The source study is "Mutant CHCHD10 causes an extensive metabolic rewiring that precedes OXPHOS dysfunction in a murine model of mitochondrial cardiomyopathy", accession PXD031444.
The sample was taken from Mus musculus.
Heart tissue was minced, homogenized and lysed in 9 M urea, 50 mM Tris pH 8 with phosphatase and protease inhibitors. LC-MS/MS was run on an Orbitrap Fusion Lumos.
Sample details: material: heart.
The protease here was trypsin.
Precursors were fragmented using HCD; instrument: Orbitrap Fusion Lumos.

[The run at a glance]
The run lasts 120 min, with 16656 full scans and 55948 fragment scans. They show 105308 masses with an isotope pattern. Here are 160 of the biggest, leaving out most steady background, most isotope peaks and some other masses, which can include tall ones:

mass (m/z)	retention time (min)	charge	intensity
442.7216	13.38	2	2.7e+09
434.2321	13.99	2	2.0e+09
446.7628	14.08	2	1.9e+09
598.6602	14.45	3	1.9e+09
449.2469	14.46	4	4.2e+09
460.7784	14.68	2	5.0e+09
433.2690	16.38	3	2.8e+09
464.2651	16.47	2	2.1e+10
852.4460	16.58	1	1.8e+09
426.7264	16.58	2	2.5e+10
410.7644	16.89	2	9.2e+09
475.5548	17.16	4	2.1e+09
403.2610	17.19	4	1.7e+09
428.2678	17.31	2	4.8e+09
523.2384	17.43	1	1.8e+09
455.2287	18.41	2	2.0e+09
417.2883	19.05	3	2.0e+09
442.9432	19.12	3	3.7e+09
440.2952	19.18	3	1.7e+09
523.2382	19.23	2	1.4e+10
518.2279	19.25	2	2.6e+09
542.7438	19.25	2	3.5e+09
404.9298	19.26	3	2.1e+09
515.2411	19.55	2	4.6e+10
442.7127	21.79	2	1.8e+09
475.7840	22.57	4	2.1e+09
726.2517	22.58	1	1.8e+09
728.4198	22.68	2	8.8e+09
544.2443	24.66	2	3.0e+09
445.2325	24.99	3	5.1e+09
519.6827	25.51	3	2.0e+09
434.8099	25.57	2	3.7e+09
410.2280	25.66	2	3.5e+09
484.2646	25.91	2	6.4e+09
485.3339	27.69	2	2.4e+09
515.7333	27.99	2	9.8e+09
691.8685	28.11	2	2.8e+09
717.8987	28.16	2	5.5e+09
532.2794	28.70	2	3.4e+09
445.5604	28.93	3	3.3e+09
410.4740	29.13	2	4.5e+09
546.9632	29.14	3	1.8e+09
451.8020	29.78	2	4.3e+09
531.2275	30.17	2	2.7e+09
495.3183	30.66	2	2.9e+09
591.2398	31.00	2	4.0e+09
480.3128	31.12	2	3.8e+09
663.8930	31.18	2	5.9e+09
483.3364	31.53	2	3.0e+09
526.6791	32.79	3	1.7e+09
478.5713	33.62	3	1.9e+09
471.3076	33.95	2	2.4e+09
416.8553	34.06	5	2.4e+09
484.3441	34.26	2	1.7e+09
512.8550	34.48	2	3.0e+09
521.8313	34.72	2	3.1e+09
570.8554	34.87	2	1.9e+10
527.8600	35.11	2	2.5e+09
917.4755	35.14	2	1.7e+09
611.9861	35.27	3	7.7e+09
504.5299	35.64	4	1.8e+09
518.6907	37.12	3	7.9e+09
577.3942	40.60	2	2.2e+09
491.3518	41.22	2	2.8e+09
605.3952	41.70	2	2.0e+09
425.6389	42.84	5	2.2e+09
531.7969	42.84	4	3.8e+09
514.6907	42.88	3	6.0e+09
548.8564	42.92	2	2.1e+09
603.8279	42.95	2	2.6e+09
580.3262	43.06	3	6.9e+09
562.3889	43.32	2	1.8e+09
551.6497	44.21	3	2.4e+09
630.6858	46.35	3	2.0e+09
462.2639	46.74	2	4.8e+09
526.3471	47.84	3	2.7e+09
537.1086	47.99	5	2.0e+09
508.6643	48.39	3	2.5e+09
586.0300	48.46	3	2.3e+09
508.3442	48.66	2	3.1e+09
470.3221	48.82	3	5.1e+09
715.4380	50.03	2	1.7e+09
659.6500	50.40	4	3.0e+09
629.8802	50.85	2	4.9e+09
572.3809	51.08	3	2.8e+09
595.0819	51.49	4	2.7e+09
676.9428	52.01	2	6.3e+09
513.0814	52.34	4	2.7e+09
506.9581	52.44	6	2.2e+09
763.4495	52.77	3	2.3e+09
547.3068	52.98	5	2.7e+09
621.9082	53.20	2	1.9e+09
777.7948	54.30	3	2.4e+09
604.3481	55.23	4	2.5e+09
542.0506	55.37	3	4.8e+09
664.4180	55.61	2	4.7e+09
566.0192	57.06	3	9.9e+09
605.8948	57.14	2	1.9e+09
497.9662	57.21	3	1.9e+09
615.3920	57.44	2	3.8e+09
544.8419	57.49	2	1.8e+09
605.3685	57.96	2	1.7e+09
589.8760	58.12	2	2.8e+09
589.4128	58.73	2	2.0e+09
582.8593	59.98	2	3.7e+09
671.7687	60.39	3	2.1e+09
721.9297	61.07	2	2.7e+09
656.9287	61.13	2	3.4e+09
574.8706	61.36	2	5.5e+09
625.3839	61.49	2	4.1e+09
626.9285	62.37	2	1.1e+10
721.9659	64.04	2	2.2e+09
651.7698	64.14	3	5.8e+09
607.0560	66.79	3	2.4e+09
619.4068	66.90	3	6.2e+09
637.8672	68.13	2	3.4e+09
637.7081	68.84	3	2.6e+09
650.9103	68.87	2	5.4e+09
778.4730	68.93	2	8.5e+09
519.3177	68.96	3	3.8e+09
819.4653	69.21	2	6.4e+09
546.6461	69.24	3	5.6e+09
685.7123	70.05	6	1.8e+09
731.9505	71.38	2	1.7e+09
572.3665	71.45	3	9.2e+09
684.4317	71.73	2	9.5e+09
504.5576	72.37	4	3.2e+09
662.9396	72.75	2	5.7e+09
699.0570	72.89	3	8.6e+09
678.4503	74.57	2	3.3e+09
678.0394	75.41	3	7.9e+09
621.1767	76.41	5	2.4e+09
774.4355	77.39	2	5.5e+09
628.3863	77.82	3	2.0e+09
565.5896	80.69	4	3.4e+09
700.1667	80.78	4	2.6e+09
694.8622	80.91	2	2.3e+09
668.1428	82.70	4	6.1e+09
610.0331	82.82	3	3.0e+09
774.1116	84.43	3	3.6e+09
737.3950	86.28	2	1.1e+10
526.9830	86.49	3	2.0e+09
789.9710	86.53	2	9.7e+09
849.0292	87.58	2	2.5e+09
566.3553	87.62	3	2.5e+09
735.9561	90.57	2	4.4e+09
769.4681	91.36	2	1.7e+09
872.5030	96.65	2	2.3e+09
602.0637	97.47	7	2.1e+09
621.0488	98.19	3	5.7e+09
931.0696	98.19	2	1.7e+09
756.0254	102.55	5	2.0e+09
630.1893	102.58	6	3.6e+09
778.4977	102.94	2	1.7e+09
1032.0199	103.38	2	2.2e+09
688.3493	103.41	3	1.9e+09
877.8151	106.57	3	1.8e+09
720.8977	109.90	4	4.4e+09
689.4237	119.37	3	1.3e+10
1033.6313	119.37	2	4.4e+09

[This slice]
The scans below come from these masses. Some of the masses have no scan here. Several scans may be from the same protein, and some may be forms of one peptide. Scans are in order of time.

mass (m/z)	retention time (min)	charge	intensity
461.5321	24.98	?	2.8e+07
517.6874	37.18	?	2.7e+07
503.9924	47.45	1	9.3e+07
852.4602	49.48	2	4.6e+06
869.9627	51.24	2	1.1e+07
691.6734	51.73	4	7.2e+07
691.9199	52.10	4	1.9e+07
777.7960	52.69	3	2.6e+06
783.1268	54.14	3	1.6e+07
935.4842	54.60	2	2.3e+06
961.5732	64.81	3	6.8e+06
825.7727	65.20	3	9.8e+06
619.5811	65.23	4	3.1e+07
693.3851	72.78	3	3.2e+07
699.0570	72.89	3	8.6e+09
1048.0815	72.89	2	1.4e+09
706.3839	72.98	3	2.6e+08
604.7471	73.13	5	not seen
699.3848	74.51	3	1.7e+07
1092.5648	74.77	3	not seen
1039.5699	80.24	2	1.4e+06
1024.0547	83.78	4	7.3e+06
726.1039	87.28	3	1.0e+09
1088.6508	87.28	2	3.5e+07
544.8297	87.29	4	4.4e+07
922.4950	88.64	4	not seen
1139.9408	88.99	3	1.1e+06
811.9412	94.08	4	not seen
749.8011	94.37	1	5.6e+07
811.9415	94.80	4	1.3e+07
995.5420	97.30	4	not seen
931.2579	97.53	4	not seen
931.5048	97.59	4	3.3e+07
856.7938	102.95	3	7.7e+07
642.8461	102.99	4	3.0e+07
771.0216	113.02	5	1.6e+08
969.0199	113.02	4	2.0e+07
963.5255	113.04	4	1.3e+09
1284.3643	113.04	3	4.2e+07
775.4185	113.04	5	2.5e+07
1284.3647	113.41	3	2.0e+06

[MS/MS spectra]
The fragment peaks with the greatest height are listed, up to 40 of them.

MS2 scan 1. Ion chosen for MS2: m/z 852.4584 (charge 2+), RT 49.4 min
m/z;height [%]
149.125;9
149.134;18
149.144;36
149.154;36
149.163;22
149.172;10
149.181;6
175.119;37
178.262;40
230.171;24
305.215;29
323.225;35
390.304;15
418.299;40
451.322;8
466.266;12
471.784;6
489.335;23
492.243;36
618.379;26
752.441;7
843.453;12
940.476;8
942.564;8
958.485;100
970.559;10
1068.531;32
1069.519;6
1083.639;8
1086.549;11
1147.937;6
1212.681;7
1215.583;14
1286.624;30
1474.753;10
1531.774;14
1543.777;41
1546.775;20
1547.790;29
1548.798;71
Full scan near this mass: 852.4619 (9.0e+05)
Rank 1: [+304.2071]-LAEQE[-18.0106]LIETSER, 0.85
Identified fragments: 958.485 is y8, 418.299 is b1, 175.119 is y1, 492.243 is y4, 1068.531 is y9-H2O, 1286.624 is y11, 305.215 is cleaved tag, 618.379 is b3, 489.335 is b2, 390.304 is a1, 1215.583 is y10, 466.266 is internal QE[-18.0106]LI, 843.453 is precursor-H2O++, 1086.549 is y9, 970.559 is b6, 942.564 is a6, 940.476 is y8-H2O, 1083.639 is b7, 1212.681 is b8, 1069.519 is y9-NH3

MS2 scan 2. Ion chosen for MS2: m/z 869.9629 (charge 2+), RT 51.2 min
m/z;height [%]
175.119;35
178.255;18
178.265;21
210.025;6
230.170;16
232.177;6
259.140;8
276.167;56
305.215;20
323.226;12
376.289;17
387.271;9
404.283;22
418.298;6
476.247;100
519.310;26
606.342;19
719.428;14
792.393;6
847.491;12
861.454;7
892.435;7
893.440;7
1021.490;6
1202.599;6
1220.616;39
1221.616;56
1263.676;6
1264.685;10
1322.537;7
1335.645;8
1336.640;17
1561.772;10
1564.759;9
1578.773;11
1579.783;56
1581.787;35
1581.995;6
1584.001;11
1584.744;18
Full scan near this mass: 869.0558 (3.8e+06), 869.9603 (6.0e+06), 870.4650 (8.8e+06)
Rank 1: [+304.2071]-VDSLQTSLDAETR, 0.99
Identified fragments: 476.247 is y4, 1221.616 is y11 isotope, 276.167 is y2, 1220.616 is y11, 175.119 is y1, 519.310 is b2, 404.283 is b1, 305.215 is cleaved tag, 606.342 is b3, 376.289 is a1, 719.428 is b4, 847.491 is b5, 259.140 is y2-NH3, 1335.645 is y12, 861.454 is precursor-NH3++, 893.440 is y8 isotope, 892.435 is y8, 1263.676 is b9, 1202.599 is y11-H2O

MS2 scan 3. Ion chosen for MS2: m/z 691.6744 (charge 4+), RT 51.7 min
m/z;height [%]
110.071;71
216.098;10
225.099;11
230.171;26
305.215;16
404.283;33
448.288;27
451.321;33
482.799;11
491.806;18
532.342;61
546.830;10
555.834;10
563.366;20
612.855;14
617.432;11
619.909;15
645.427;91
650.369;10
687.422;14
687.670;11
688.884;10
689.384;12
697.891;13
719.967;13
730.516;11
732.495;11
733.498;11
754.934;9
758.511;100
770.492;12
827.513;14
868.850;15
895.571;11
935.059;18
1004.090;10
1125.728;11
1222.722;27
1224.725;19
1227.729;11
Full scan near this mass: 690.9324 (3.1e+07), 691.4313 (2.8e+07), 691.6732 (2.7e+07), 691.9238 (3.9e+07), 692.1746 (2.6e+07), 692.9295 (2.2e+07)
Rank 1: [+304.2071]-VQLLHSQNTSLINQK[+304.2071]K[+304.2071], 0.99
Identified fragments: 758.511 is b4, 645.427 is b3, 110.071 is imm. H, 532.342 is b2, 451.321 is y1, 404.283 is b1, 448.288 is b5++, 563.366 is y4++, 491.806 is b6++, 935.059 is y11++, 305.215 is cleaved tag, 619.909 is y5++, 612.855 is b8++, 687.422 is precursor-NH3++++, 827.513 is y9++, 719.967 is y7++, 697.891 is b10-H2O++, 770.492 is y8++, 225.099 is internal HS, 1125.728 is y4, 687.670 is precursor-NH3++++ isotope, 482.799 is b6-H2O++, 617.432 is a3, 895.571 is b5, 730.516 is a4, 555.834 is b7++, 546.830 is b7-H2O++, 216.098 is internal SQ

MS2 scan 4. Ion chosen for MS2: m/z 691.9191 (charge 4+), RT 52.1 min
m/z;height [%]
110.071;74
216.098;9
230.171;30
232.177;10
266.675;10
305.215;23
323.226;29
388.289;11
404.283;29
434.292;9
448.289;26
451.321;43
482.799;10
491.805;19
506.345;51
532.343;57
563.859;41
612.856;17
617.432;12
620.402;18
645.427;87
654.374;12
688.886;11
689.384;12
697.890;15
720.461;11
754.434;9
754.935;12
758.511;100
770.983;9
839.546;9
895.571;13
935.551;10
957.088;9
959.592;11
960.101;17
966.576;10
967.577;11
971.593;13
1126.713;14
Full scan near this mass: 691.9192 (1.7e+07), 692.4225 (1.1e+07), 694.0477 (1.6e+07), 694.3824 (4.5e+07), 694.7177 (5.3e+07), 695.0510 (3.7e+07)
Against scan 3, the neutral mass is about 0.98 Da heavier. The peaks in common include scan 3's b2, b3, b4, b5, b5++, b6++, b8++ and y1. Moved by the same mass, divided by the ion's charge: scan 3's y4 to 1126.713, y4++ to 563.859, y5++ to 620.402, y7++ to 720.461, y8++ to 770.983.
Rank 1: [+304.2071]-VQLLHSQNTSLIN[+0.9840]QK[+304.2071]K[+304.2071], 0.95
Identified fragments: 758.511 is b4, 645.427 is b3, 110.071 is imm. H, 532.343 is b2, 506.345 is y3++, 451.321 is y1, 563.859 is y4++, 404.283 is b1, 448.289 is b5++, 305.215 is cleaved tag, 491.805 is b6++, 620.402 is y5++, 612.856 is b8++, 697.890 is b10-H2O++, 1126.713 is y4, 895.571 is b5, 754.935 is b11-H2O++ isotope, 654.374 is b9-H2O++, 617.432 is a3, 720.461 is y7++, 482.799 is b6-H2O++, 935.551 is y11++, 216.098 is internal SQ, 434.292 is y1-NH3, 754.434 is b11-H2O++, 770.983 is y8++

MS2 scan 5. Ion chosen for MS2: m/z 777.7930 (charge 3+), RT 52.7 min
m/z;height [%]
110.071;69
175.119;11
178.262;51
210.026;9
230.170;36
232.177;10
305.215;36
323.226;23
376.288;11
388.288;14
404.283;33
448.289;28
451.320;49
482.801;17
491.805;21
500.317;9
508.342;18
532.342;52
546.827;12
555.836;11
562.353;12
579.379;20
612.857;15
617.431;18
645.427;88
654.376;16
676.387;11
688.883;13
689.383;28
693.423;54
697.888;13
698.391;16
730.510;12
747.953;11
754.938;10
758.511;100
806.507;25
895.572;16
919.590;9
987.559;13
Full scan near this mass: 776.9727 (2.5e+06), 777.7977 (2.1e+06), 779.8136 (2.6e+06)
Against scan 3, the neutral mass is about 432.31 Da lighter. Recurring here: scan 3's b3, b4, b5, b5++, b6++, b7++, b8++ and y1. Moved by the same mass: that scan's y4 to 693.423 (y3 here).
Rank 1: [+304.2071]-VQLLHSQNTSLINQK[+304.2071], 0.99
Identified fragments: 758.511 is b4, 645.427 is b3, 110.071 is imm. H, 693.423 is y3, 532.342 is b2, 451.320 is y1, 305.215 is cleaved tag, 404.283 is b1, 448.289 is b5++, 806.507 is y4, 491.805 is b6++, 579.379 is y2, 617.431 is a3, 482.801 is b6-H2O++, 895.572 is b5, 698.391 is b10-H2O++ isotope, 654.376 is b9-H2O++, 612.857 is b8++, 697.888 is b10-H2O++, 546.827 is b7-H2O++, 562.353 is y2-NH3, 376.288 is a1, 555.836 is b7++, 919.590 is y5

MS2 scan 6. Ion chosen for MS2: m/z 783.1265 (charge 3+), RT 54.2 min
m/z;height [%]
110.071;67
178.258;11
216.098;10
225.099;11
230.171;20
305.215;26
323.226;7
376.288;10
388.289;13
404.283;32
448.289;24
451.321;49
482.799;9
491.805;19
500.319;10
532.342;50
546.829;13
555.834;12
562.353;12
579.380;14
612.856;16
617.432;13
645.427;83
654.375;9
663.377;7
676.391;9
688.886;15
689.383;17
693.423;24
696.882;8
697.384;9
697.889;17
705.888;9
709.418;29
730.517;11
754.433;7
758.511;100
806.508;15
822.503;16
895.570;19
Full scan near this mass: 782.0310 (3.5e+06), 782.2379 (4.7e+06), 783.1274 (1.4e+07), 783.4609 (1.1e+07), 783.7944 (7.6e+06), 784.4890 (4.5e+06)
Rank 1: unassigned

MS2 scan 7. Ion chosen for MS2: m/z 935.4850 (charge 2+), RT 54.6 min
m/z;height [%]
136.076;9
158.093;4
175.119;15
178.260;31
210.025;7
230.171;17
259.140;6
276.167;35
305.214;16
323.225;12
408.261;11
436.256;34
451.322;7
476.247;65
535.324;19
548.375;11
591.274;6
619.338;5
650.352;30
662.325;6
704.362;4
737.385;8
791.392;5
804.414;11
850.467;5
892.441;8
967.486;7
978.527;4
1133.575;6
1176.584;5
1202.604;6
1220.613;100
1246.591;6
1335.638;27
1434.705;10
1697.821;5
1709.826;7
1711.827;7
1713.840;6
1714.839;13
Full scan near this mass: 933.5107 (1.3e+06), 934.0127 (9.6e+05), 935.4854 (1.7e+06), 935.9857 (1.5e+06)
Compared with scan 2, the neutral mass is about 131.04 Da heavier. Shared peaks include that scan's y1, y2, y4, y8, y11 and y12. Shifted by that mass: that scan's b1 to 535.324 (b2 here), b2 to 650.352 (b3 here), b3 to 737.385 (b4 here), b4 to 850.467 (b5 here), b5 to 978.527 (b6 here).
Rank 1: [+304.2071]-MVDSLQTSLDAETR, 0.99
Identified fragments: 1220.613 is y11, 476.247 is y4, 276.167 is y2, 436.256 is b1, 650.352 is b3, 1335.638 is y12, 535.324 is b2, 305.214 is cleaved tag, 175.119 is y1, 408.261 is a1, 1434.705 is y13, 737.385 is b4, 892.441 is y8, 1202.604 is y11-H2O, 1133.575 is y10, 591.274 is y5, 259.140 is y2-NH3, 791.392 is y7, 850.467 is b5, 978.527 is b6, 158.093 is y1-NH3, 704.362 is y6

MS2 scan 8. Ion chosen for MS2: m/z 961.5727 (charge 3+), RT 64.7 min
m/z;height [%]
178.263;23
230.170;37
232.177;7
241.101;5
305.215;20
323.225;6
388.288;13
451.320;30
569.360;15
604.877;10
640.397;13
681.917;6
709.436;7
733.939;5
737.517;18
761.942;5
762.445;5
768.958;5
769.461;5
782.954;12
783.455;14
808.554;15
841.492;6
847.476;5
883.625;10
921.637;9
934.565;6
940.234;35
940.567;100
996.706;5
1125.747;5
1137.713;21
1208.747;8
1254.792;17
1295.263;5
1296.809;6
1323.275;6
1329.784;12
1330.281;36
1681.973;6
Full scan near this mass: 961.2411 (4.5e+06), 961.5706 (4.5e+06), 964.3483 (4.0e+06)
Rank 1: [+304.2071]-K[+304.2071]AITDAAM[+15.9949]MAEELK[+304.2071]K[+304.2071], 0.55; else [+304.2071]-K[+304.2071]AITDAAMM[+15.9949]AEELK[+304.2071]K[+304.2071], 0.35
The doubt is over which residue is modified.
Identified fragments (best match): 940.567 is precursor-CH4SO+++ isotope, 940.234 is precursor-CH4SO+++, 451.320 is y1, 1137.713 is b5, 305.215 is cleaved tag, 737.517 is b1, 1254.792 is y5, 569.360 is b5++, 808.554 is b2, 640.397 is b7++, 883.625 is y2, 604.877 is b6++, 921.637 is b3, 1208.747 is b6, 1681.973 is y10-CH4SO, 1125.747 is y4, 996.706 is y3

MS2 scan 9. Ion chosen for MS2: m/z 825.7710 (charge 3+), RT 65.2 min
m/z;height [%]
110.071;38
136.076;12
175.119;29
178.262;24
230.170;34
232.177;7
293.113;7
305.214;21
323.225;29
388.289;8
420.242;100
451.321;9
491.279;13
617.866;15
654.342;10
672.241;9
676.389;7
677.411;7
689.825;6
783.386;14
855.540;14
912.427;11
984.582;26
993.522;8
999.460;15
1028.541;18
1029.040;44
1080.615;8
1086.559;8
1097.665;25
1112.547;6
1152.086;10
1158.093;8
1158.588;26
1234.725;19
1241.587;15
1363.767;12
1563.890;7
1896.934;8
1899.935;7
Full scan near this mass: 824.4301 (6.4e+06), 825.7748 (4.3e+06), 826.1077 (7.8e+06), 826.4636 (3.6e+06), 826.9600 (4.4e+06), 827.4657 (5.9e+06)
Rank 1: [+304.2071]-N[+0.9840]AYEESLEHLETFK[+304.2071]R, 0.99
Identified fragments: 420.242 is b1, 110.071 is imm. H, 175.119 is y1, 984.582 is y5, 1097.665 is y6, 305.214 is cleaved tag, 1234.725 is y7, 1028.541 is y14++, 617.866 is y7++, 1241.587 is b8, 999.460 is b6, 783.386 is b4, 855.540 is y4, 491.279 is b2, 136.076 is imm. Y, 1363.767 is y8, 912.427 is b5, 654.342 is b3, 1563.890 is y10, 293.113 is internal YE, 1112.547 is b7, 689.825 is b9++

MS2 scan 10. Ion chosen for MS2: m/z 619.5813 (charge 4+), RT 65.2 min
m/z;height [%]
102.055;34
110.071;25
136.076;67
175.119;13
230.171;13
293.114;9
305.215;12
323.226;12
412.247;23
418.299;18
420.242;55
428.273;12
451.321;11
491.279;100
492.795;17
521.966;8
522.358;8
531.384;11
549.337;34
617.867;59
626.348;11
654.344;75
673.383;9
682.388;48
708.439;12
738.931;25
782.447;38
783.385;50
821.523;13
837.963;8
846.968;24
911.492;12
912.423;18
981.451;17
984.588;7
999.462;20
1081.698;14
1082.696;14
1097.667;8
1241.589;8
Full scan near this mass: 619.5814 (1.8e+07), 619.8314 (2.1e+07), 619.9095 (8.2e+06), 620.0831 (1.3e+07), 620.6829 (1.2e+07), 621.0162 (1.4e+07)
The same neutral mass as scan 9, at another charge and at about the same time. Shared peaks include that scan's b4, b5, b6, b8, y1, y5, y6 and y7++.
Rank 1: [+304.2071]-N[+0.9840]AYEESLEHLETFK[+304.2071]R, 0.99
Identified fragments: 491.279 is b2, 654.344 is b3, 136.076 is imm. Y, 617.867 is y7++, 420.242 is b1, 783.385 is b4, 682.388 is y8++, 782.447 is y10++, 102.055 is imm. E, 549.337 is y6++, 738.931 is y9++, 110.071 is imm. H, 846.968 is y11++, 412.247 is y7+++, 999.462 is b6, 912.423 is b5, 492.795 is y5++, 981.451 is b6-H2O, 175.119 is y1, 428.273 is y4++, 305.215 is cleaved tag, 911.492 is y12++, 626.348 is a3, 673.383 is y8-H2O++, 293.114 is internal YE, 1241.589 is b8, 837.963 is y11-H2O++, 1097.667 is y6, 521.966 is y10+++, 984.588 is y5

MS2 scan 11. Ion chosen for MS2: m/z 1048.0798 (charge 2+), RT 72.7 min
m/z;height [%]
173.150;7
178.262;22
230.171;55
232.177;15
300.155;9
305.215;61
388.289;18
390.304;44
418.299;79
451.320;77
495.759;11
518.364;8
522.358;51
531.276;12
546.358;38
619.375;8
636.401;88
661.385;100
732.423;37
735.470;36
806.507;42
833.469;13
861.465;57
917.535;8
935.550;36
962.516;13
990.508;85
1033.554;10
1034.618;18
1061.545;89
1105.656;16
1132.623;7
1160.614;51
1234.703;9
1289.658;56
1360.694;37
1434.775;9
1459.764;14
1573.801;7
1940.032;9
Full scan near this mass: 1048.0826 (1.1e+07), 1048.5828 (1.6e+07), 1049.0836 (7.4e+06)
Rank 1: [+304.2071]-LQDAEEAVEAVNAK[+304.2071], 0.99
Identified fragments: 661.385 is b3, 1061.545 is b7, 636.401 is y3, 990.508 is b6, 418.299 is b1, 451.320 is y1, 305.215 is cleaved tag, 861.465 is b5, 1289.658 is b9, 1160.614 is b8, 522.358 is y2, 390.304 is a1, 806.507 is y5, 546.358 is b2, 732.423 is b4, 1360.694 is b10, 935.550 is y6, 735.470 is y4, 1034.618 is y7, 1105.656 is y8, 1459.764 is b11, 833.469 is a5, 962.516 is a6, 1033.554 is a7, 1234.703 is y9, 1434.775 is y11, 300.155 is internal EAV, 619.375 is y3-NH3, 917.535 is y6-H2O, 518.364 is a2, 1132.623 is a8, 1573.801 is b12

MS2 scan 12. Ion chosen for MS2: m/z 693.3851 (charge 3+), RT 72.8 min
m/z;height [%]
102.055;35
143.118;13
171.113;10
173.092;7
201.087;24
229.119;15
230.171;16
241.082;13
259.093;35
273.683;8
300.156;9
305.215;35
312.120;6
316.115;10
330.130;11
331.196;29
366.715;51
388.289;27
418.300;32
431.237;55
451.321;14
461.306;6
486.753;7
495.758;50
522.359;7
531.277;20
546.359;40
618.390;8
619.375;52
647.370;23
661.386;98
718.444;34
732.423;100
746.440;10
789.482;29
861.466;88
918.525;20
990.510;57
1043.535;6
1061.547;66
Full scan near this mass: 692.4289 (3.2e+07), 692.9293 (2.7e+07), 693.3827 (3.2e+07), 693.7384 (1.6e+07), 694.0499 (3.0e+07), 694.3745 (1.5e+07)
Compared with scan 11, the neutral mass is about 17.01 Da lighter. The peaks in common include that scan's b2, b3, b4, b5, b6, b7, y1 and y2. Shifted by that mass: scan 11's y3 to 619.375, y4 to 718.444, y5 to 789.482, y6 to 918.525.
Rank 1: [+304.2071]-LQDAEEAVEAVN[-17.0265]AK[+304.2071], 0.75
Identified fragments: 732.423 is b4, 661.386 is b3, 861.466 is b5, 1061.547 is b7, 990.510 is b6, 619.375 is y3, 546.359 is b2, 102.055 is imm. E, 259.093 is internal EE, 305.215 is cleaved tag, 718.444 is y4, 418.300 is b1, 789.482 is y5, 201.087 is internal AE, 918.525 is y6, 229.119 is internal VE, 451.321 is y1, 143.118 is internal AV-CO, 241.082 is internal EE-H2O, 330.130 is internal AEE, 171.113 is internal AV, 316.115 is internal DAE, 300.156 is internal EAV, 173.092 is internal AE-CO, 522.359 is y2, 312.120 is internal AEE-H2O, 1043.535 is b7-H2O

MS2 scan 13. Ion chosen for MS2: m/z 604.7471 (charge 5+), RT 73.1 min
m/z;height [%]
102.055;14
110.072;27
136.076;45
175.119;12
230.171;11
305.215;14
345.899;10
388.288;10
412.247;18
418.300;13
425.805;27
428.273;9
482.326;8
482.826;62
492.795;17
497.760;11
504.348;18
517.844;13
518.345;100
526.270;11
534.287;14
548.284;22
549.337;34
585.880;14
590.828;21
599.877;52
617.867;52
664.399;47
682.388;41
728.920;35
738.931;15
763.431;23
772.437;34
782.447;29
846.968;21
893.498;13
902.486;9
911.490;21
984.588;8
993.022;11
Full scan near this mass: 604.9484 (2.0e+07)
Relative to scan 10, this peptide measures about 544.40 Da heavier. Shared peaks include scan 10's y6++, y7++, y7+++, y8++, y9++, y10++, y11++ and y12++.
Rank 1: [+304.2071]-LK[+304.2071]NAYEESLEHLETFK[+304.2071]R, 0.99
Identified fragments: 518.345 is b4++, 482.826 is b3++, 617.867 is y7++, 599.877 is b5++, 664.399 is b6++, 136.076 is imm. Y, 682.388 is y8++, 728.920 is b7++, 772.437 is b8++, 549.337 is y6++, 782.447 is y10++, 110.072 is imm. H, 425.805 is b2++, 763.431 is b8-H2O++, 911.490 is y12++, 846.968 is y11++, 412.247 is y7+++, 492.795 is y5++, 738.931 is y9++, 102.055 is imm. E, 305.215 is cleaved tag, 893.498 is b10++, 418.300 is b1, 175.119 is y1, 993.022 is y13++, 428.273 is y4++, 902.486 is y12-H2O++, 984.588 is y5

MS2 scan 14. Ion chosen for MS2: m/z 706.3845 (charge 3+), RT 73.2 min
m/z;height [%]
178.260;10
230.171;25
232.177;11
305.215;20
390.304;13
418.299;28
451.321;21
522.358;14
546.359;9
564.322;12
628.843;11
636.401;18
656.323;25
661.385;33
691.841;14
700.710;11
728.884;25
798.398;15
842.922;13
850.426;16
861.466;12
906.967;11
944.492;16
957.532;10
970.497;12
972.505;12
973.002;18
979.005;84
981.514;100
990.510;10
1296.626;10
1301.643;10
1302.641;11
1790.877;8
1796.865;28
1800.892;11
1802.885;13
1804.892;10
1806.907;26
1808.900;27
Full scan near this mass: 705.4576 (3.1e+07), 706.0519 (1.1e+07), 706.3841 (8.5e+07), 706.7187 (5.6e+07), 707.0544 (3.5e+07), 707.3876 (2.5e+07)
Against scan 11, this peptide measures about 21.99 Da heavier. The peaks in common include that scan's b1, b2, b3, b5, b6, y1, y2 and y3. Moved by the same mass: scan 11's y6 to 957.532.
Rank 1: [+304.2071]-LQDAEEAVEAVNAK[+304.2071] plus a sodium ion in place of a proton (+21.982 Da), site not determined, 0.90
Identified fragments: 661.385 is b3, 418.299 is b1, 728.884 is y11++, 451.321 is y1, 305.215 is cleaved tag, 636.401 is y3, 850.426 is y13++, 522.358 is y2, 390.304 is a1, 972.505 is b6-H2O, 861.466 is b5, 564.322 is y8++, 700.710 is precursor-NH3+++, 628.843 is y9++, 957.532 is y6, 990.510 is b6, 546.359 is b2

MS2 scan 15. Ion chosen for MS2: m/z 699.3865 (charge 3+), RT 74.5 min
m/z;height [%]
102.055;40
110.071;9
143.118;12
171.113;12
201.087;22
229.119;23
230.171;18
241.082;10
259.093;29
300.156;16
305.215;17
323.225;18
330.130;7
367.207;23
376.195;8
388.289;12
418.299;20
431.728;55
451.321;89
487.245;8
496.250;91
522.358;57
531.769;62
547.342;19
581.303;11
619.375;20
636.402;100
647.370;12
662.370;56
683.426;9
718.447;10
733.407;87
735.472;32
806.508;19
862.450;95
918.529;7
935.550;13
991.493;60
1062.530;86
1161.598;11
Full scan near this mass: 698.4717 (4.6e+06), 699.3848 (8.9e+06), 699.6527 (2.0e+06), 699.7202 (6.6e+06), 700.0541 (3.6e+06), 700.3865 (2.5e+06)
Relative to scan 11, the neutral mass is about 0.99 Da heavier. Shared peaks include scan 11's b1, y1, y2, y3, y4, y5 and y6. Moved by the same mass: scan 11's b2 to 547.342, b3 to 662.370, b4 to 733.407, b5 to 862.450, b6 to 991.493.
Rank 1: [+304.2071]-LQ[+0.9840]DAEEAVEAVNAK[+304.2071], 0.99
Identified fragments: 636.402 is y3, 862.450 is b5, 451.321 is y1, 733.407 is b4, 1062.530 is b7, 991.493 is b6, 522.358 is y2, 662.370 is b3, 102.055 is imm. E, 735.472 is y4, 259.093 is internal EE, 229.119 is internal VE, 201.087 is internal AE, 418.299 is b1, 619.375 is y3-NH3, 547.342 is b2, 806.508 is y5, 305.215 is cleaved tag, 300.156 is internal EAV, 935.550 is y6, 171.113 is internal AV, 143.118 is internal AV-CO, 1161.598 is b8, 718.447 is y4-NH3, 241.082 is internal EE-H2O, 330.130 is internal AEE, 918.529 is y6-NH3

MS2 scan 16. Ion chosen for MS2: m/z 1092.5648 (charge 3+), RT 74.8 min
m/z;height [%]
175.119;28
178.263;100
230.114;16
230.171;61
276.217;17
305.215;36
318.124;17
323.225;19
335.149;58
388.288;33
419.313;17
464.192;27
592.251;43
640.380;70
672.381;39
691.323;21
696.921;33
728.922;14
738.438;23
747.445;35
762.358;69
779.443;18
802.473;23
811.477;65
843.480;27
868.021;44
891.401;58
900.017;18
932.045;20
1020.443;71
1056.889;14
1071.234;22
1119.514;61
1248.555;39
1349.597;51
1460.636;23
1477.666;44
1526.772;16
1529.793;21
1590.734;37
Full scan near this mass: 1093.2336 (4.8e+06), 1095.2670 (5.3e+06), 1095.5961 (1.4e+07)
Rank 1: K[+304.2071]K[+304.2071]M[+15.9949]ESDLTQLQTEVEEAVQEC[+57.0215]R, 0.95; else [+304.2071]-KK[+304.2071]M[+15.9949]ESDLTQLQTEVEEAVQEC[+57.0215]R, 0.05
The doubt is over which residue is modified.
Identified fragments (best match): 1020.443 is y8, 762.358 is y6, 1119.514 is y9, 335.149 is y2, 891.401 is y7, 1349.597 is y11, 1477.666 is y12, 592.251 is y4, 672.381 is b6++, 1248.555 is y10, 1590.734 is y13, 305.215 is cleaved tag, 175.119 is y1, 464.192 is y3, 843.480 is b9++, 1460.636 is y12-NH3, 1071.234 is precursor-CH4SO+++, 691.323 is y5, 779.443 is b8++, 900.017 is b10++, 318.124 is y2-NH3, 230.114 is internal TQ, 728.922 is b7++

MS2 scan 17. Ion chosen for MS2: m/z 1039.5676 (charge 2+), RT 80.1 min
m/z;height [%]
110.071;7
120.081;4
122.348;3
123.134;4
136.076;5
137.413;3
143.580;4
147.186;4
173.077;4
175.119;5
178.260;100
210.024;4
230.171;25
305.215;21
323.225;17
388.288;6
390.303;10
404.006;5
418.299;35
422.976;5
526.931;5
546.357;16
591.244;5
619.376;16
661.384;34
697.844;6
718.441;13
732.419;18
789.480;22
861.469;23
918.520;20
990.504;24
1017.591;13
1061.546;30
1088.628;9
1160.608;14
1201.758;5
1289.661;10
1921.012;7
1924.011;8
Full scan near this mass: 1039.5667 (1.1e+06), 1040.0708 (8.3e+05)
Against scan 11, the neutral mass is about 17.02 Da lighter. Recurring here: that scan's b2, b3, b4, b5, b6, b7, b8 and b9. Moved by the same mass: that scan's y3 to 619.376, y4 to 718.441, y5 to 789.480, y6 to 918.520, y7 to 1017.591.
Rank 1: [+304.2071]-LQDAEEAVEAVN[-17.0265]AK[+304.2071], 0.75
Identified fragments: 418.299 is b1, 661.384 is b3, 1061.546 is b7, 990.504 is b6, 861.469 is b5, 789.480 is y5, 305.215 is cleaved tag, 918.520 is y6, 732.419 is b4, 619.376 is y3, 546.357 is b2, 1160.608 is b8, 718.441 is y4, 1017.591 is y7, 390.303 is a1, 1289.661 is b9, 1088.628 is y8

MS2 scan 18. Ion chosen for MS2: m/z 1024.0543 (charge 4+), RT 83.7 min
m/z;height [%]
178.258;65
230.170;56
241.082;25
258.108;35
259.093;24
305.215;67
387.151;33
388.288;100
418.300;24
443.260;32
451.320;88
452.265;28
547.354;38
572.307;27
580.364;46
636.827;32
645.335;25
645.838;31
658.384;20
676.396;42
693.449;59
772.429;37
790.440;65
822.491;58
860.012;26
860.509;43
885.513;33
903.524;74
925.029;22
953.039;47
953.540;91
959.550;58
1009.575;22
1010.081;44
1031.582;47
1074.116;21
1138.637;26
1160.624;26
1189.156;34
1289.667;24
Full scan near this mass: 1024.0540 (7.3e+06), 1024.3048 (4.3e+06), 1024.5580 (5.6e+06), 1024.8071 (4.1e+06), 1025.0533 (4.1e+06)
Rank 1: ENK[+304.2071]NLQEEISDLTEQLGEGGK[+304.2071]NVHELEK[+304.2071], 0.99
Identified fragments: 953.540 is y12++ isotope, 451.320 is y1, 903.524 is b5, 305.215 is cleaved tag, 790.440 is b4, 693.449 is y3, 822.491 is y4, 959.550 is y5, 953.039 is y12++, 1031.582 is b6, 580.364 is y2, 1010.081 is y13++ isotope, 860.509 is y10++ isotope, 676.396 is b3, 547.354 is internal NK[+304.2071], 772.429 is b4-H2O, 258.108 is internal QE, 387.151 is internal QEE, 885.513 is b5-H2O, 636.827 is b8-NH3++, 443.260 is b5-H2O++, 645.838 is b8++ isotope, 452.265 is b5++, 572.307 is b7-NH3++, 860.012 is y10++, 1160.624 is b7, 645.335 is b8++, 241.082 is internal EE-H2O, 259.093 is internal EE, 1289.667 is b8, 1009.575 is y13++, 658.384 is b3-H2O

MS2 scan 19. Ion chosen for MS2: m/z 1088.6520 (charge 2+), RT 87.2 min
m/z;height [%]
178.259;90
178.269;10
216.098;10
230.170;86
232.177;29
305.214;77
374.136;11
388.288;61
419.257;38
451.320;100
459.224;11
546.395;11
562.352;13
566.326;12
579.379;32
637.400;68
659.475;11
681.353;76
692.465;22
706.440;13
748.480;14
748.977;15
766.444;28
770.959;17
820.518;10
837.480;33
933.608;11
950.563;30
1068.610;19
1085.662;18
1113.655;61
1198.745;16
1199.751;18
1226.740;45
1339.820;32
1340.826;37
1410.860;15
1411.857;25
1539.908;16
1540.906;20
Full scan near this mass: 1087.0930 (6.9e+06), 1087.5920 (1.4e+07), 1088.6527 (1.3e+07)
Rank 1: [+304.2071]-NFDK[+304.2071]ILAEWK[+304.2071], 0.99
Identified fragments: 451.320 is y1, 305.214 is cleaved tag, 681.353 is b3, 637.400 is y2, 1113.655 is b4, 1226.740 is b5, 419.257 is b1, 1340.826 is b6 isotope, 837.480 is y4, 1339.820 is b6, 950.563 is y5, 766.444 is y3, 1411.857 is b7 isotope, 1540.906 is b8 isotope, 1199.751 is a5 isotope, 1085.662 is a4, 1198.745 is a5, 1539.908 is b8, 1410.860 is b7, 748.977 is y7++ isotope, 748.480 is y7++, 566.326 is b2, 659.475 is internal K[+304.2071]IL, 546.395 is internal K[+304.2071]I

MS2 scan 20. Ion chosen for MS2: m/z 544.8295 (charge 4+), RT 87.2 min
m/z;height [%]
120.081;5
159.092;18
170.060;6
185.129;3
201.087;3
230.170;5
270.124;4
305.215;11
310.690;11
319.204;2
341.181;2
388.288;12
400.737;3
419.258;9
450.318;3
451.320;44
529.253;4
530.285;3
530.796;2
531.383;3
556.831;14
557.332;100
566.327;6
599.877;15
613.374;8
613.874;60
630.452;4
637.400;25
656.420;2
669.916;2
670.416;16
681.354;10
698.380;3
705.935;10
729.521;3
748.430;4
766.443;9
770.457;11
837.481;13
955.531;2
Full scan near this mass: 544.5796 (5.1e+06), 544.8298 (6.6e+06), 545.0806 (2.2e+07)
The same neutral mass as scan 19, in a different charge state and at about the same time. The peaks in common include scan 19's b1, b2, b3, y1, y2, y3 and y4.
Rank 1: [+304.2071]-NFDK[+304.2071]ILAEWK[+304.2071], 0.99
Identified fragments: 557.332 is b4++, 613.874 is b5++, 451.320 is y1, 637.400 is y2, 159.092 is imm. W, 670.416 is b6++, 837.481 is y4, 310.690 is y2-NH3++, 770.457 is b8++, 305.215 is cleaved tag, 705.935 is b7++, 681.354 is b3, 419.258 is b1, 766.443 is y3, 566.327 is b2, 120.081 is imm. F, 748.430 is y3-H2O, 185.129 is internal LA, 201.087 is internal AE, 319.204 is y2++

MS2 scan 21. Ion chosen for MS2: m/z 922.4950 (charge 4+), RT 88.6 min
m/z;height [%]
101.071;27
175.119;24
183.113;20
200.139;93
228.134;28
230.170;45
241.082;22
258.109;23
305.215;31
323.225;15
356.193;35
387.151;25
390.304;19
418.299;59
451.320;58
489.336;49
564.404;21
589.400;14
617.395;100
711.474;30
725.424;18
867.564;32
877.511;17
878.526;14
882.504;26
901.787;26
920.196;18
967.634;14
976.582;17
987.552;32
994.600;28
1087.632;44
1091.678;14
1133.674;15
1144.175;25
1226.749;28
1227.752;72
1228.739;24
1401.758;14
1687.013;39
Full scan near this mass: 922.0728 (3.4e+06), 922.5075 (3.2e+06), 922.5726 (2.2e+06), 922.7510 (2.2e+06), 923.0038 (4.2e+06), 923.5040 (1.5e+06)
Rank 1: NLQEEISDLTEQLGEGGK[+304.2071]NVHELEK[+304.2071]IR, 0.90
Identified fragments: 200.139 is a2, 1087.632 is y14++, 356.193 is b3, 987.552 is y21+++, 305.215 is cleaved tag, 228.134 is b2, 994.600 is y12++, 101.071 is imm. Q, 882.504 is y18+++, 387.151 is internal QEE, 1144.175 is y15++, 1228.739 is y7, 175.119 is y1, 920.196 is y19+++, 725.424 is y14+++, 1091.678 is y6

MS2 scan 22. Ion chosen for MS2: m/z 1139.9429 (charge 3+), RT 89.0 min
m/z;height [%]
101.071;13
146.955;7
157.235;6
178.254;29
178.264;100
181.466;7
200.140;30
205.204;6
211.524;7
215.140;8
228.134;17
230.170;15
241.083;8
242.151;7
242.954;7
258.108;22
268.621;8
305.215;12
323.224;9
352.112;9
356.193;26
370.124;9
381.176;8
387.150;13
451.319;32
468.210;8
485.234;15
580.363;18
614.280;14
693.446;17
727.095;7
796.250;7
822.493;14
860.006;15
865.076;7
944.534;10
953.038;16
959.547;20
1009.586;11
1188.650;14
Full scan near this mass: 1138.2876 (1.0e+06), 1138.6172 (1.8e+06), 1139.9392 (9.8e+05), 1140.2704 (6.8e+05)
Against scan 21, the neutral mass is about 269.14 Da lighter. Shared peaks include scan 21's b2 and b3. Shifted by that mass, divided by the ion's charge: scan 21's y15++ to 1009.586 (y13++ here).
Rank 1: NLQEEISDLTEQLGEGGK[+304.2071]NVHELEK[+304.2071], 0.99
Identified fragments: 451.319 is y1, 200.140 is a2, 356.193 is b3, 258.108 is internal QE, 959.547 is y5, 580.363 is y2, 228.134 is b2, 693.446 is y3, 953.038 is y12++, 485.234 is b4, 860.006 is y10++, 822.493 is y4, 614.280 is b5, 1188.650 is y16++, 101.071 is imm. Q, 387.150 is internal QEE, 305.215 is cleaved tag, 1009.586 is y13++, 468.210 is b4-NH3, 215.140 is internal LT, 242.151 is internal LQ

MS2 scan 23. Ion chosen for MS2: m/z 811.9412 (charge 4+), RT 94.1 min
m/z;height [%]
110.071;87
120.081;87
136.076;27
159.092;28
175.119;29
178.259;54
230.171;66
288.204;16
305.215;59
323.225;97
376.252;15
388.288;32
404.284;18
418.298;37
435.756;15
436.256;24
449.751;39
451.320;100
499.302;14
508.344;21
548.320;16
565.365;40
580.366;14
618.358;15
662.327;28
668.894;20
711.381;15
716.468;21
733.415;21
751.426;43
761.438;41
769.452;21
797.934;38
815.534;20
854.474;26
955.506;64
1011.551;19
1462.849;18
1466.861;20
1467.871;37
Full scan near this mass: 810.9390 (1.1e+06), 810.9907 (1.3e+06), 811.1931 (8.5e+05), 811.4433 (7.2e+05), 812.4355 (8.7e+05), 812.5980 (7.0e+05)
Rank 1: [+304.2071]-ENK[+304.2071]N[+0.9840]LQEEISDLTEQLGEGGK[+304.2071], 0.50; else [+304.2071]-EN[+0.9840]K[+304.2071]NLQEEISDLTEQLGEGGK[+304.2071], 0.45
The doubt is over which residue is modified.
Identified fragments (best match): 451.320 is y1, 955.506 is b11++, 305.215 is cleaved tag, 751.426 is y5, 565.365 is y3, 797.934 is b8++, 854.474 is b9++, 733.415 is b7++, 508.344 is y2, 668.894 is b6++, 548.320 is b4++

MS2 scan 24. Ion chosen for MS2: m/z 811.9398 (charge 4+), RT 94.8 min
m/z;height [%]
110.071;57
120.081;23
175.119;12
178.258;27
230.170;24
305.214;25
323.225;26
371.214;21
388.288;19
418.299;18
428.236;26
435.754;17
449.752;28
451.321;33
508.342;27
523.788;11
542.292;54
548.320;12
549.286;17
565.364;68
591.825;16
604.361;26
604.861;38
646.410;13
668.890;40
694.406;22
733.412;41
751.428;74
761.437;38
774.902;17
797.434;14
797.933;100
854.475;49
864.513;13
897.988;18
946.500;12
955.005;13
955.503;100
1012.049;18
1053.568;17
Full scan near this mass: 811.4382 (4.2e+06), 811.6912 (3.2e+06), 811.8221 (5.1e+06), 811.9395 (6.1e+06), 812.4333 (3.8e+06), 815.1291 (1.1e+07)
Rank 1: [+304.2071]-EN[+0.9840]K[+304.2071]NLQEEISDLTEQLGEGGK[+304.2071], 0.90
Identified fragments: 797.933 is b8++, 955.503 is b11++, 751.428 is y5, 565.364 is y3, 854.475 is b9++, 733.412 is b7++, 668.890 is b6++, 604.861 is b5++, 451.321 is y1, 508.342 is y2, 305.214 is cleaved tag, 694.406 is y4, 897.988 is b10++, 1012.049 is b12++, 549.286 is b2, 1053.568 is b13-H2O++, 864.513 is y6, 548.320 is b4++, 946.500 is b11-H2O++

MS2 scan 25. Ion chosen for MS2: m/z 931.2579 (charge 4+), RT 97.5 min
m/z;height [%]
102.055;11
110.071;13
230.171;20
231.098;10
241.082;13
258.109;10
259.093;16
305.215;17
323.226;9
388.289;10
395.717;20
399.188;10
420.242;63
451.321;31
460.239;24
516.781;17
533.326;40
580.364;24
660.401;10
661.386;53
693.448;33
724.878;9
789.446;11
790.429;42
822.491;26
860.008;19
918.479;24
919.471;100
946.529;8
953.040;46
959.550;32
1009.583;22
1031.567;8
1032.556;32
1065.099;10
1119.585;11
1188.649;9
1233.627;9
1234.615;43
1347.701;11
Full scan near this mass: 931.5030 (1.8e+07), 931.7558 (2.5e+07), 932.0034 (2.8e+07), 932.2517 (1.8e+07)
Compared with scan 22, the neutral mass is about 304.20 Da heavier. Recurring here: that scan's y2, y3, y4, y5, y10++, y12++, y13++ and y16++. Shifted by that mass: that scan's b3 to 660.401, b4 to 789.446, b5 to 918.479.
Rank 1: [+304.2071]-NLQEEISDLTEQLGEGGK[+304.2071]NVHELEK[+304.2071], 0.99
Identified fragments: 953.040 is y12++, 693.448 is y3, 959.550 is y5, 451.321 is y1, 822.491 is y4, 918.479 is b5, 580.364 is y2, 1009.583 is y13++, 860.008 is y10++, 305.215 is cleaved tag, 110.071 is imm. H, 102.055 is imm. E, 789.446 is b4, 1065.099 is y14-NH3++, 660.401 is b3, 1233.627 is b8, 1188.649 is y16++, 1031.567 is b6

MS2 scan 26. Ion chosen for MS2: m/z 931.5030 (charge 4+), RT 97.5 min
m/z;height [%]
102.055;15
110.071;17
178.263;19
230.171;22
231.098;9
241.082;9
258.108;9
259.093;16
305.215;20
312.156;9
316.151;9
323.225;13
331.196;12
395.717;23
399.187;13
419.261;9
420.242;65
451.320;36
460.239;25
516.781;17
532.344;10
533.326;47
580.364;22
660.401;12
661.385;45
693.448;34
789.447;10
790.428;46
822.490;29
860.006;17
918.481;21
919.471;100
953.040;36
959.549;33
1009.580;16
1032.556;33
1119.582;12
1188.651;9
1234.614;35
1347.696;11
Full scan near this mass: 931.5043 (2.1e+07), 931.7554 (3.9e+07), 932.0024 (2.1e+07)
Compared with scan 25, this peptide measures about 0.98 Da heavier. The peaks in common include that scan's y2, y3, y4, y5, y10++, y12++, y13++ and y16++. Shifted by that mass: that scan's b3 to 661.385, b4 to 790.428, b5 to 919.471, b6 to 1032.556, b8 to 1234.614.
Rank 1: [+304.2071]-N[+0.9840]LQEEISDLTEQLGEGGK[+304.2071]NVHELEK[+304.2071], 0.95
Identified fragments: 919.471 is b5, 420.242 is b1, 533.326 is b2, 790.428 is b4, 661.385 is b3, 451.320 is y1, 953.040 is y12++, 1234.614 is b8, 693.448 is y3, 1032.556 is b6, 959.549 is y5, 822.490 is y4, 580.364 is y2, 305.215 is cleaved tag, 110.071 is imm. H, 860.006 is y10++, 259.093 is internal EE, 1009.580 is y13++, 102.055 is imm. E, 1119.582 is b7, 1347.696 is b9, 231.098 is internal TE, 258.108 is internal QE, 1188.651 is y16++, 241.082 is internal EE-H2O, 316.151 is internal ISD

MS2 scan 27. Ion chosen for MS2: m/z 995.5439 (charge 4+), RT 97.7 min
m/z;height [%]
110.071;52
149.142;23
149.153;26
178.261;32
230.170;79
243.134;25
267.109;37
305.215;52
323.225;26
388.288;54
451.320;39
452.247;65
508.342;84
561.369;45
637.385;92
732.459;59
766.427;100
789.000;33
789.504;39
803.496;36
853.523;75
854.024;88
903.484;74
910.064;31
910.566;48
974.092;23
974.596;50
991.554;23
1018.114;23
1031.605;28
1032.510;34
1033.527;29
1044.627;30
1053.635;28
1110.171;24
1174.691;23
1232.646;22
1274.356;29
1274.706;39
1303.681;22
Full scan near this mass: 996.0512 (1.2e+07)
Rank 1: [+304.2071]-KQLEVEK[+304.2071]LELQSALEEAEASLEHEEGK[+304.2071], 0.60; else K[+304.2071]QLEVEK[+304.2071]LELQSALEEAEASLEHEEGK[+304.2071], 0.40
The doubt is over which residue is modified.
Identified fragments (best match): 766.427 is y4, 637.385 is y3, 854.024 is b9++ isotope, 508.342 is y2, 853.523 is b9++, 903.484 is y5, 452.247 is y5++, 732.459 is b7++, 305.215 is cleaved tag, 110.071 is imm. H, 974.596 is b11++ isotope, 910.566 is b10++ isotope, 561.369 is b2, 451.320 is y1, 789.504 is b8++ isotope, 267.109 is internal EH, 803.496 is b4, 789.000 is b8++, 910.064 is b10++, 1031.605 is b6, 243.134 is internal LE, 974.092 is b11++, 1232.646 is y8, 1303.681 is y9

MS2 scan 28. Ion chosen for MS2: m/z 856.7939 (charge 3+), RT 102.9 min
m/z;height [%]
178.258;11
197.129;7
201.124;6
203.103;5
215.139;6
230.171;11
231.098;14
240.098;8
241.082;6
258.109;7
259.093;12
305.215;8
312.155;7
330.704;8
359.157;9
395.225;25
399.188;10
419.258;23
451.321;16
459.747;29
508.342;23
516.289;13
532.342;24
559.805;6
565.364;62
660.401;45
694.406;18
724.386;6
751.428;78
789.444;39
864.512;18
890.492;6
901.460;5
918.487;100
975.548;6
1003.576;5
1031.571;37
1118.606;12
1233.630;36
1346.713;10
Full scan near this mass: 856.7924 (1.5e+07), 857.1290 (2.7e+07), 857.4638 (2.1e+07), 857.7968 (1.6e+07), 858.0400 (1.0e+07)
Against scan 25, the neutral mass is about 1153.64 Da lighter. Recurring here: that scan's b3, b4, b5, b6, b8 and y1.
Rank 1: [+304.2071]-NLQEEISDLTEQLGEGGK[+304.2071], 0.99
Identified fragments: 918.487 is b5, 751.428 is y5, 565.364 is y3, 660.401 is b3, 789.444 is b4, 1031.571 is b6, 1233.630 is b8, 532.342 is b2, 419.258 is b1, 508.342 is y2, 864.512 is y6, 694.406 is y4, 451.321 is y1, 231.098 is internal TE, 259.093 is internal EE, 1118.606 is b7, 1346.713 is b9, 359.157 is internal TEQ, 305.215 is cleaved tag, 240.098 is internal QE-H2O, 197.129 is internal LT-H2O, 258.109 is internal QE, 241.082 is internal EE-H2O, 201.124 is internal IS, 975.548 is y7-NH3, 890.492 is a5, 215.139 is internal LT, 203.103 is internal TE-CO, 901.460 is b5-NH3, 1003.576 is a6

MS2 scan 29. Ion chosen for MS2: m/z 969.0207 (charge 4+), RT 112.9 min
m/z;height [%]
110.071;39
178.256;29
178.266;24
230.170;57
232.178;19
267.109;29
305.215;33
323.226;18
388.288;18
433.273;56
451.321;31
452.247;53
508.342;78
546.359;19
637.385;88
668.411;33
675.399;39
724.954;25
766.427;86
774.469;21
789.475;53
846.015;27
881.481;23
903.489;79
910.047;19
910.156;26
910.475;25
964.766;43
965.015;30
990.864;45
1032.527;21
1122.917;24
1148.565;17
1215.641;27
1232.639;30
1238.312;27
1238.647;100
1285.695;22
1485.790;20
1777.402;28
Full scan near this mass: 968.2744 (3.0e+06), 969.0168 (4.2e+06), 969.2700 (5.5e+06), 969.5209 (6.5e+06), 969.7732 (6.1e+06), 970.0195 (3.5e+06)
Rank 1: [+304.2071]-QLEVEK[+304.2071]LELQSALEEAEASLEHEEGK[+304.2071] and a sodium ion in place of a proton (+21.982 Da), position not fixed by the fragments, 0.90
Identified fragments: 637.385 is y3, 766.427 is y4, 903.489 is y5, 508.342 is y2, 433.273 is b1, 452.247 is y5++, 789.475 is b8++, 990.864 is y21+++, 964.766 is precursor-NH3++++, 675.399 is b3, 110.071 is imm. H, 305.215 is cleaved tag, 668.411 is b6++, 451.321 is y1, 965.015 is precursor-NH3++++ isotope, 1232.639 is y8, 267.109 is internal EH, 846.015 is b9++, 724.954 is b7++, 1285.695 is b17++, 1032.527 is y6, 774.469 is b4, 1485.790 is b21++, 546.359 is b2, 910.047 is b10++, 1148.565 is y18++

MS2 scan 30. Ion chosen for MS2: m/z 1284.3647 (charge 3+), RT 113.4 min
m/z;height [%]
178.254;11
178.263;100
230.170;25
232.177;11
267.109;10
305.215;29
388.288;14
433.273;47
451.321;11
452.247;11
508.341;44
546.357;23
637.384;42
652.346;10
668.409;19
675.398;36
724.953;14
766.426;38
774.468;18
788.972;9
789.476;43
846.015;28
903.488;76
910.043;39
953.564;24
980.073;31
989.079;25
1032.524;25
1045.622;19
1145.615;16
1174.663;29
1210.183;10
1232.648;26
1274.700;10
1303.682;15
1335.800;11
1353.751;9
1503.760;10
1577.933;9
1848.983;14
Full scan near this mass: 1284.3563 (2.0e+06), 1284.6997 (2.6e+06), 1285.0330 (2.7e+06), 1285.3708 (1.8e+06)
Compared with scan 29, the neutral mass is about 21.98 Da lighter. The peaks in common include that scan's y1, y2, y3, y4, y5, y5++, y6 and y8. Moved by the same mass, divided by the ion's charge: that scan's b17++ to 1274.700.
Rank 1: [+304.2071]-QLEVEK[+304.2071]LELQSALEEAEASLEHEEGK[+304.2071], 0.99
Identified fragments: 903.488 is y5, 433.273 is b1, 508.341 is y2, 789.476 is b8++, 637.384 is y3, 910.043 is b10++, 766.426 is y4, 675.398 is b3, 980.073 is b12-H2O++, 1174.663 is b15++, 305.215 is cleaved tag, 846.015 is b9++, 1232.648 is y8, 989.079 is b12++, 1032.524 is y6, 953.564 is b11++, 546.357 is b2, 668.409 is b6++, 1045.622 is b13++, 774.468 is b4, 1145.615 is y7, 1303.682 is y9, 724.953 is b7++, 451.321 is y1, 452.247 is y5++, 1503.760 is y11, 1274.700 is b17++, 652.346 is y9++, 267.109 is internal EH, 1210.183 is b16++, 1577.933 is b8

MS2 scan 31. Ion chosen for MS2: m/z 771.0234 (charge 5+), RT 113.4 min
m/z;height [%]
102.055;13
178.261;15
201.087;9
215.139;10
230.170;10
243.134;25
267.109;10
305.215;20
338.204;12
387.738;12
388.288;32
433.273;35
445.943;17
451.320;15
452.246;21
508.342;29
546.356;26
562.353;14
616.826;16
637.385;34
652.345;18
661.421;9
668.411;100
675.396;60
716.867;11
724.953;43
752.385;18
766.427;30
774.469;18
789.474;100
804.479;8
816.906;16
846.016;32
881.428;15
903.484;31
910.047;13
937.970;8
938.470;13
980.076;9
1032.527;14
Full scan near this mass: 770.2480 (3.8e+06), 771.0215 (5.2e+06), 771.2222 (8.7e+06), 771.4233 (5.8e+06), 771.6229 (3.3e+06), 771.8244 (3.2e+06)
The same neutral mass as scan 30, at another charge and at about the same time. Shared peaks include scan 30's y1, y2, y3, y4, y5, y5++, y6 and y9++.
Rank 1: [+304.2071]-QLEVEK[+304.2071]LELQSALEEAEASLEHEEGK[+304.2071], 0.99
Identified fragments: 668.411 is b6++, 789.474 is b8++, 675.396 is b3, 724.953 is b7++, 433.273 is b1, 637.385 is y3, 846.016 is b9++, 903.484 is y5, 766.427 is y4, 508.342 is y2, 546.356 is b2, 243.134 is internal LE, 452.246 is y5++, 305.215 is cleaved tag, 774.469 is b4, 752.385 is y11++, 652.345 is y9++, 816.906 is y12++, 616.826 is y8++, 881.428 is y13++, 451.320 is y1, 562.353 is internal EK[+304.2071], 1032.527 is y6, 910.047 is b10++, 102.055 is imm. E, 938.470 is y14++ isotope, 716.867 is y10++, 215.139 is internal LE-CO, 267.109 is internal EH, 201.087 is internal EA, 980.076 is b12-H2O++, 661.421 is internal VEK[+304.2071], 804.479 is internal EK[+304.2071]LE, 937.970 is y14++

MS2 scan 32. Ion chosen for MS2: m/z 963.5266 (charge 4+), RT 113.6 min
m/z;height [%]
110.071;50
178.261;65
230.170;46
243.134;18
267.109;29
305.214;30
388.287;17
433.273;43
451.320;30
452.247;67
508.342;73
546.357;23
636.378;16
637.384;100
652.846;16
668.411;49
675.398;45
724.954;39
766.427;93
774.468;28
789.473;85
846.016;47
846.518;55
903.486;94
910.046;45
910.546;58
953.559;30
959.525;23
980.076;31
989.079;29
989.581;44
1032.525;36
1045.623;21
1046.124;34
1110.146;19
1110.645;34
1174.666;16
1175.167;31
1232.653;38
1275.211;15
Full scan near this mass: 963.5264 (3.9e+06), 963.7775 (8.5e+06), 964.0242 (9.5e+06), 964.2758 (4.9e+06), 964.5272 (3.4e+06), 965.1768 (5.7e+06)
Same neutral mass as scan 31, in a different charge state and at about the same time. Shared peaks include scan 31's b10++, y1, y2, y3, y4, y5, y5++ and y6.
Rank 1: [+304.2071]-QLEVEK[+304.2071]LELQSALEEAEASLEHEEGK[+304.2071], 0.99
Identified fragments: 637.384 is y3, 903.486 is y5, 766.427 is y4, 789.473 is b8++, 508.342 is y2, 452.247 is y5++, 910.546 is b10++ isotope, 846.518 is b9++ isotope, 110.071 is imm. H, 668.411 is b6++, 846.016 is b9++, 675.398 is b3, 910.046 is b10++, 989.581 is b12++ isotope, 433.273 is b1, 724.954 is b7++, 1232.653 is y8, 1032.525 is y6, 1046.124 is b13++ isotope, 1110.645 is b14++ isotope, 980.076 is b12-H2O++, 1175.167 is b15++ isotope, 451.320 is y1, 305.214 is cleaved tag, 953.559 is b11++, 267.109 is internal EH, 989.079 is b12++, 774.468 is b4, 546.357 is b2, 1045.623 is b13++, 1110.146 is b14++, 243.134 is internal LE, 1174.666 is b15++

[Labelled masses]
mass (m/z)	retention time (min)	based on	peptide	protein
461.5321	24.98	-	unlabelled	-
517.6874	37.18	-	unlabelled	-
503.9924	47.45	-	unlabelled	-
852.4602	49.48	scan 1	[+304.2071]-LAEQE[-18.0106]LIETSER	Myh6 (or a close relative)
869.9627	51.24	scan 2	[+304.2071]-VDSLQTSLDAETR	Myh6 (or a close relative)
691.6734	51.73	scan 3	[+304.2071]-VQLLHSQNTSLINQK[+304.2071]K[+304.2071]	Myh6 (or a close relative)
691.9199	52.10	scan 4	[+304.2071]-VQLLHSQNTSLIN[+0.9840]QK[+304.2071]K[+304.2071]	Myh6 (or a close relative)
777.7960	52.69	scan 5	[+304.2071]-VQLLHSQNTSLINQK[+304.2071]	Myh6 (or a close relative)
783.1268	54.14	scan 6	unlabelled	-
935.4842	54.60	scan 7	[+304.2071]-MVDSLQTSLDAETR	Myh6 (or a close relative)
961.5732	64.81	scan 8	[+304.2071]-K[+304.2071]AITDAAM[+15.9949]MAEELK[+304.2071]K[+304.2071] (site uncertain)	Myh6 (or a close relative)
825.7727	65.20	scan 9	[+304.2071]-N[+0.9840]AYEESLEHLETFK[+304.2071]R	Myh6 (or a close relative)
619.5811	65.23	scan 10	[+304.2071]-N[+0.9840]AYEESLEHLETFK[+304.2071]R	Myh6 (or a close relative)
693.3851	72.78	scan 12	[+304.2071]-LQDAEEAVEAVN[-17.0265]AK[+304.2071] (uncertain)	Myh6 (or a close relative), if the peptide is right
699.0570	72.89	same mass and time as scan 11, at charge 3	[+304.2071]-LQDAEEAVEAVNAK[+304.2071]	Myh6 (or a close relative)
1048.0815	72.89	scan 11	[+304.2071]-LQDAEEAVEAVNAK[+304.2071]	Myh6 (or a close relative)
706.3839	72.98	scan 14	[+304.2071]-LQDAEEAVEAVNAK[+304.2071] + a sodium ion in place of a proton (+21.982 Da) (site open)	Myh6 (or a close relative)
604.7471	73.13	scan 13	[+304.2071]-LK[+304.2071]NAYEESLEHLETFK[+304.2071]R	Myh6 (or a close relative)
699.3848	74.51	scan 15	[+304.2071]-LQ[+0.9840]DAEEAVEAVNAK[+304.2071]	Myh6 (or a close relative)
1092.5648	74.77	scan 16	K[+304.2071]K[+304.2071]M[+15.9949]ESDLTQLQTEVEEAVQEC[+57.0215]R (site uncertain)	Myh6
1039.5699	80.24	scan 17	[+304.2071]-LQDAEEAVEAVN[-17.0265]AK[+304.2071] (uncertain)	Myh6 (or a close relative), if the peptide is right
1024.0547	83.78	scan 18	ENK[+304.2071]NLQEEISDLTEQLGEGGK[+304.2071]NVHELEK[+304.2071]	Myh6
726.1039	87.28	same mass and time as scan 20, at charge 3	[+304.2071]-NFDK[+304.2071]ILAEWK[+304.2071]	Myh6 (or a close relative)
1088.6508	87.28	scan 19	[+304.2071]-NFDK[+304.2071]ILAEWK[+304.2071]	Myh6 (or a close relative)
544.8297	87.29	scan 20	[+304.2071]-NFDK[+304.2071]ILAEWK[+304.2071]	Myh6 (or a close relative)
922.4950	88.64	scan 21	NLQEEISDLTEQLGEGGK[+304.2071]NVHELEK[+304.2071]IR	Myh6
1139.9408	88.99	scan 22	NLQEEISDLTEQLGEGGK[+304.2071]NVHELEK[+304.2071]	Myh6
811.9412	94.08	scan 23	[+304.2071]-ENK[+304.2071]N[+0.9840]LQEEISDLTEQLGEGGK[+304.2071] (site uncertain)	Myh6
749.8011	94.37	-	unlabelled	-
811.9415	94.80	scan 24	[+304.2071]-EN[+0.9840]K[+304.2071]NLQEEISDLTEQLGEGGK[+304.2071]	Myh6
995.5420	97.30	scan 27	[+304.2071]-KQLEVEK[+304.2071]LELQSALEEAEASLEHEEGK[+304.2071] (site uncertain)	Myh6
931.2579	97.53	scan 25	[+304.2071]-NLQEEISDLTEQLGEGGK[+304.2071]NVHELEK[+304.2071]	Myh6
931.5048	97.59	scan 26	[+304.2071]-N[+0.9840]LQEEISDLTEQLGEGGK[+304.2071]NVHELEK[+304.2071]	Myh6
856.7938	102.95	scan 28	[+304.2071]-NLQEEISDLTEQLGEGGK[+304.2071]	Myh6
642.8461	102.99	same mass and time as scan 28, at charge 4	[+304.2071]-NLQEEISDLTEQLGEGGK[+304.2071]	Myh6
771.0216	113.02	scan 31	[+304.2071]-QLEVEK[+304.2071]LELQSALEEAEASLEHEEGK[+304.2071]	Myh6
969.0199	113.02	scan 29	[+304.2071]-QLEVEK[+304.2071]LELQSALEEAEASLEHEEGK[+304.2071] and a sodium ion in place of a proton (+21.982 Da), position not fixed by the fragments	Myh6
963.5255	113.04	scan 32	[+304.2071]-QLEVEK[+304.2071]LELQSALEEAEASLEHEEGK[+304.2071]	Myh6
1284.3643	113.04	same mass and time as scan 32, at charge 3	[+304.2071]-QLEVEK[+304.2071]LELQSALEEAEASLEHEEGK[+304.2071]	Myh6
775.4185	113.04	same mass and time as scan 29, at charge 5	[+304.2071]-QLEVEK[+304.2071]LELQSALEEAEASLEHEEGK[+304.2071] + a sodium ion in place of a proton (+21.982 Da) (site open)	Myh6
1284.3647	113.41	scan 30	[+304.2071]-QLEVEK[+304.2071]LELQSALEEAEASLEHEEGK[+304.2071]	Myh6

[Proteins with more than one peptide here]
- Scans 1, 2, 3, 4, 5, 7, 8, 9, 10, 11, 13, 14, 15, 16, 18, 19, 20, 21, 22, 23, 24, 25, 26, 27, 28, 29, 30, 31 and 32: 18 peptides of Myosin-6 (Myh6, Q02566). These scans cover residues 1399-1412, 1450-1459, 1486-1559, 1595-1608, 1703-1751 and 1759-1773 of its 1938 residues. 10 of the peptides could also come from a close relative. Scans 12 and 17 may belong here too.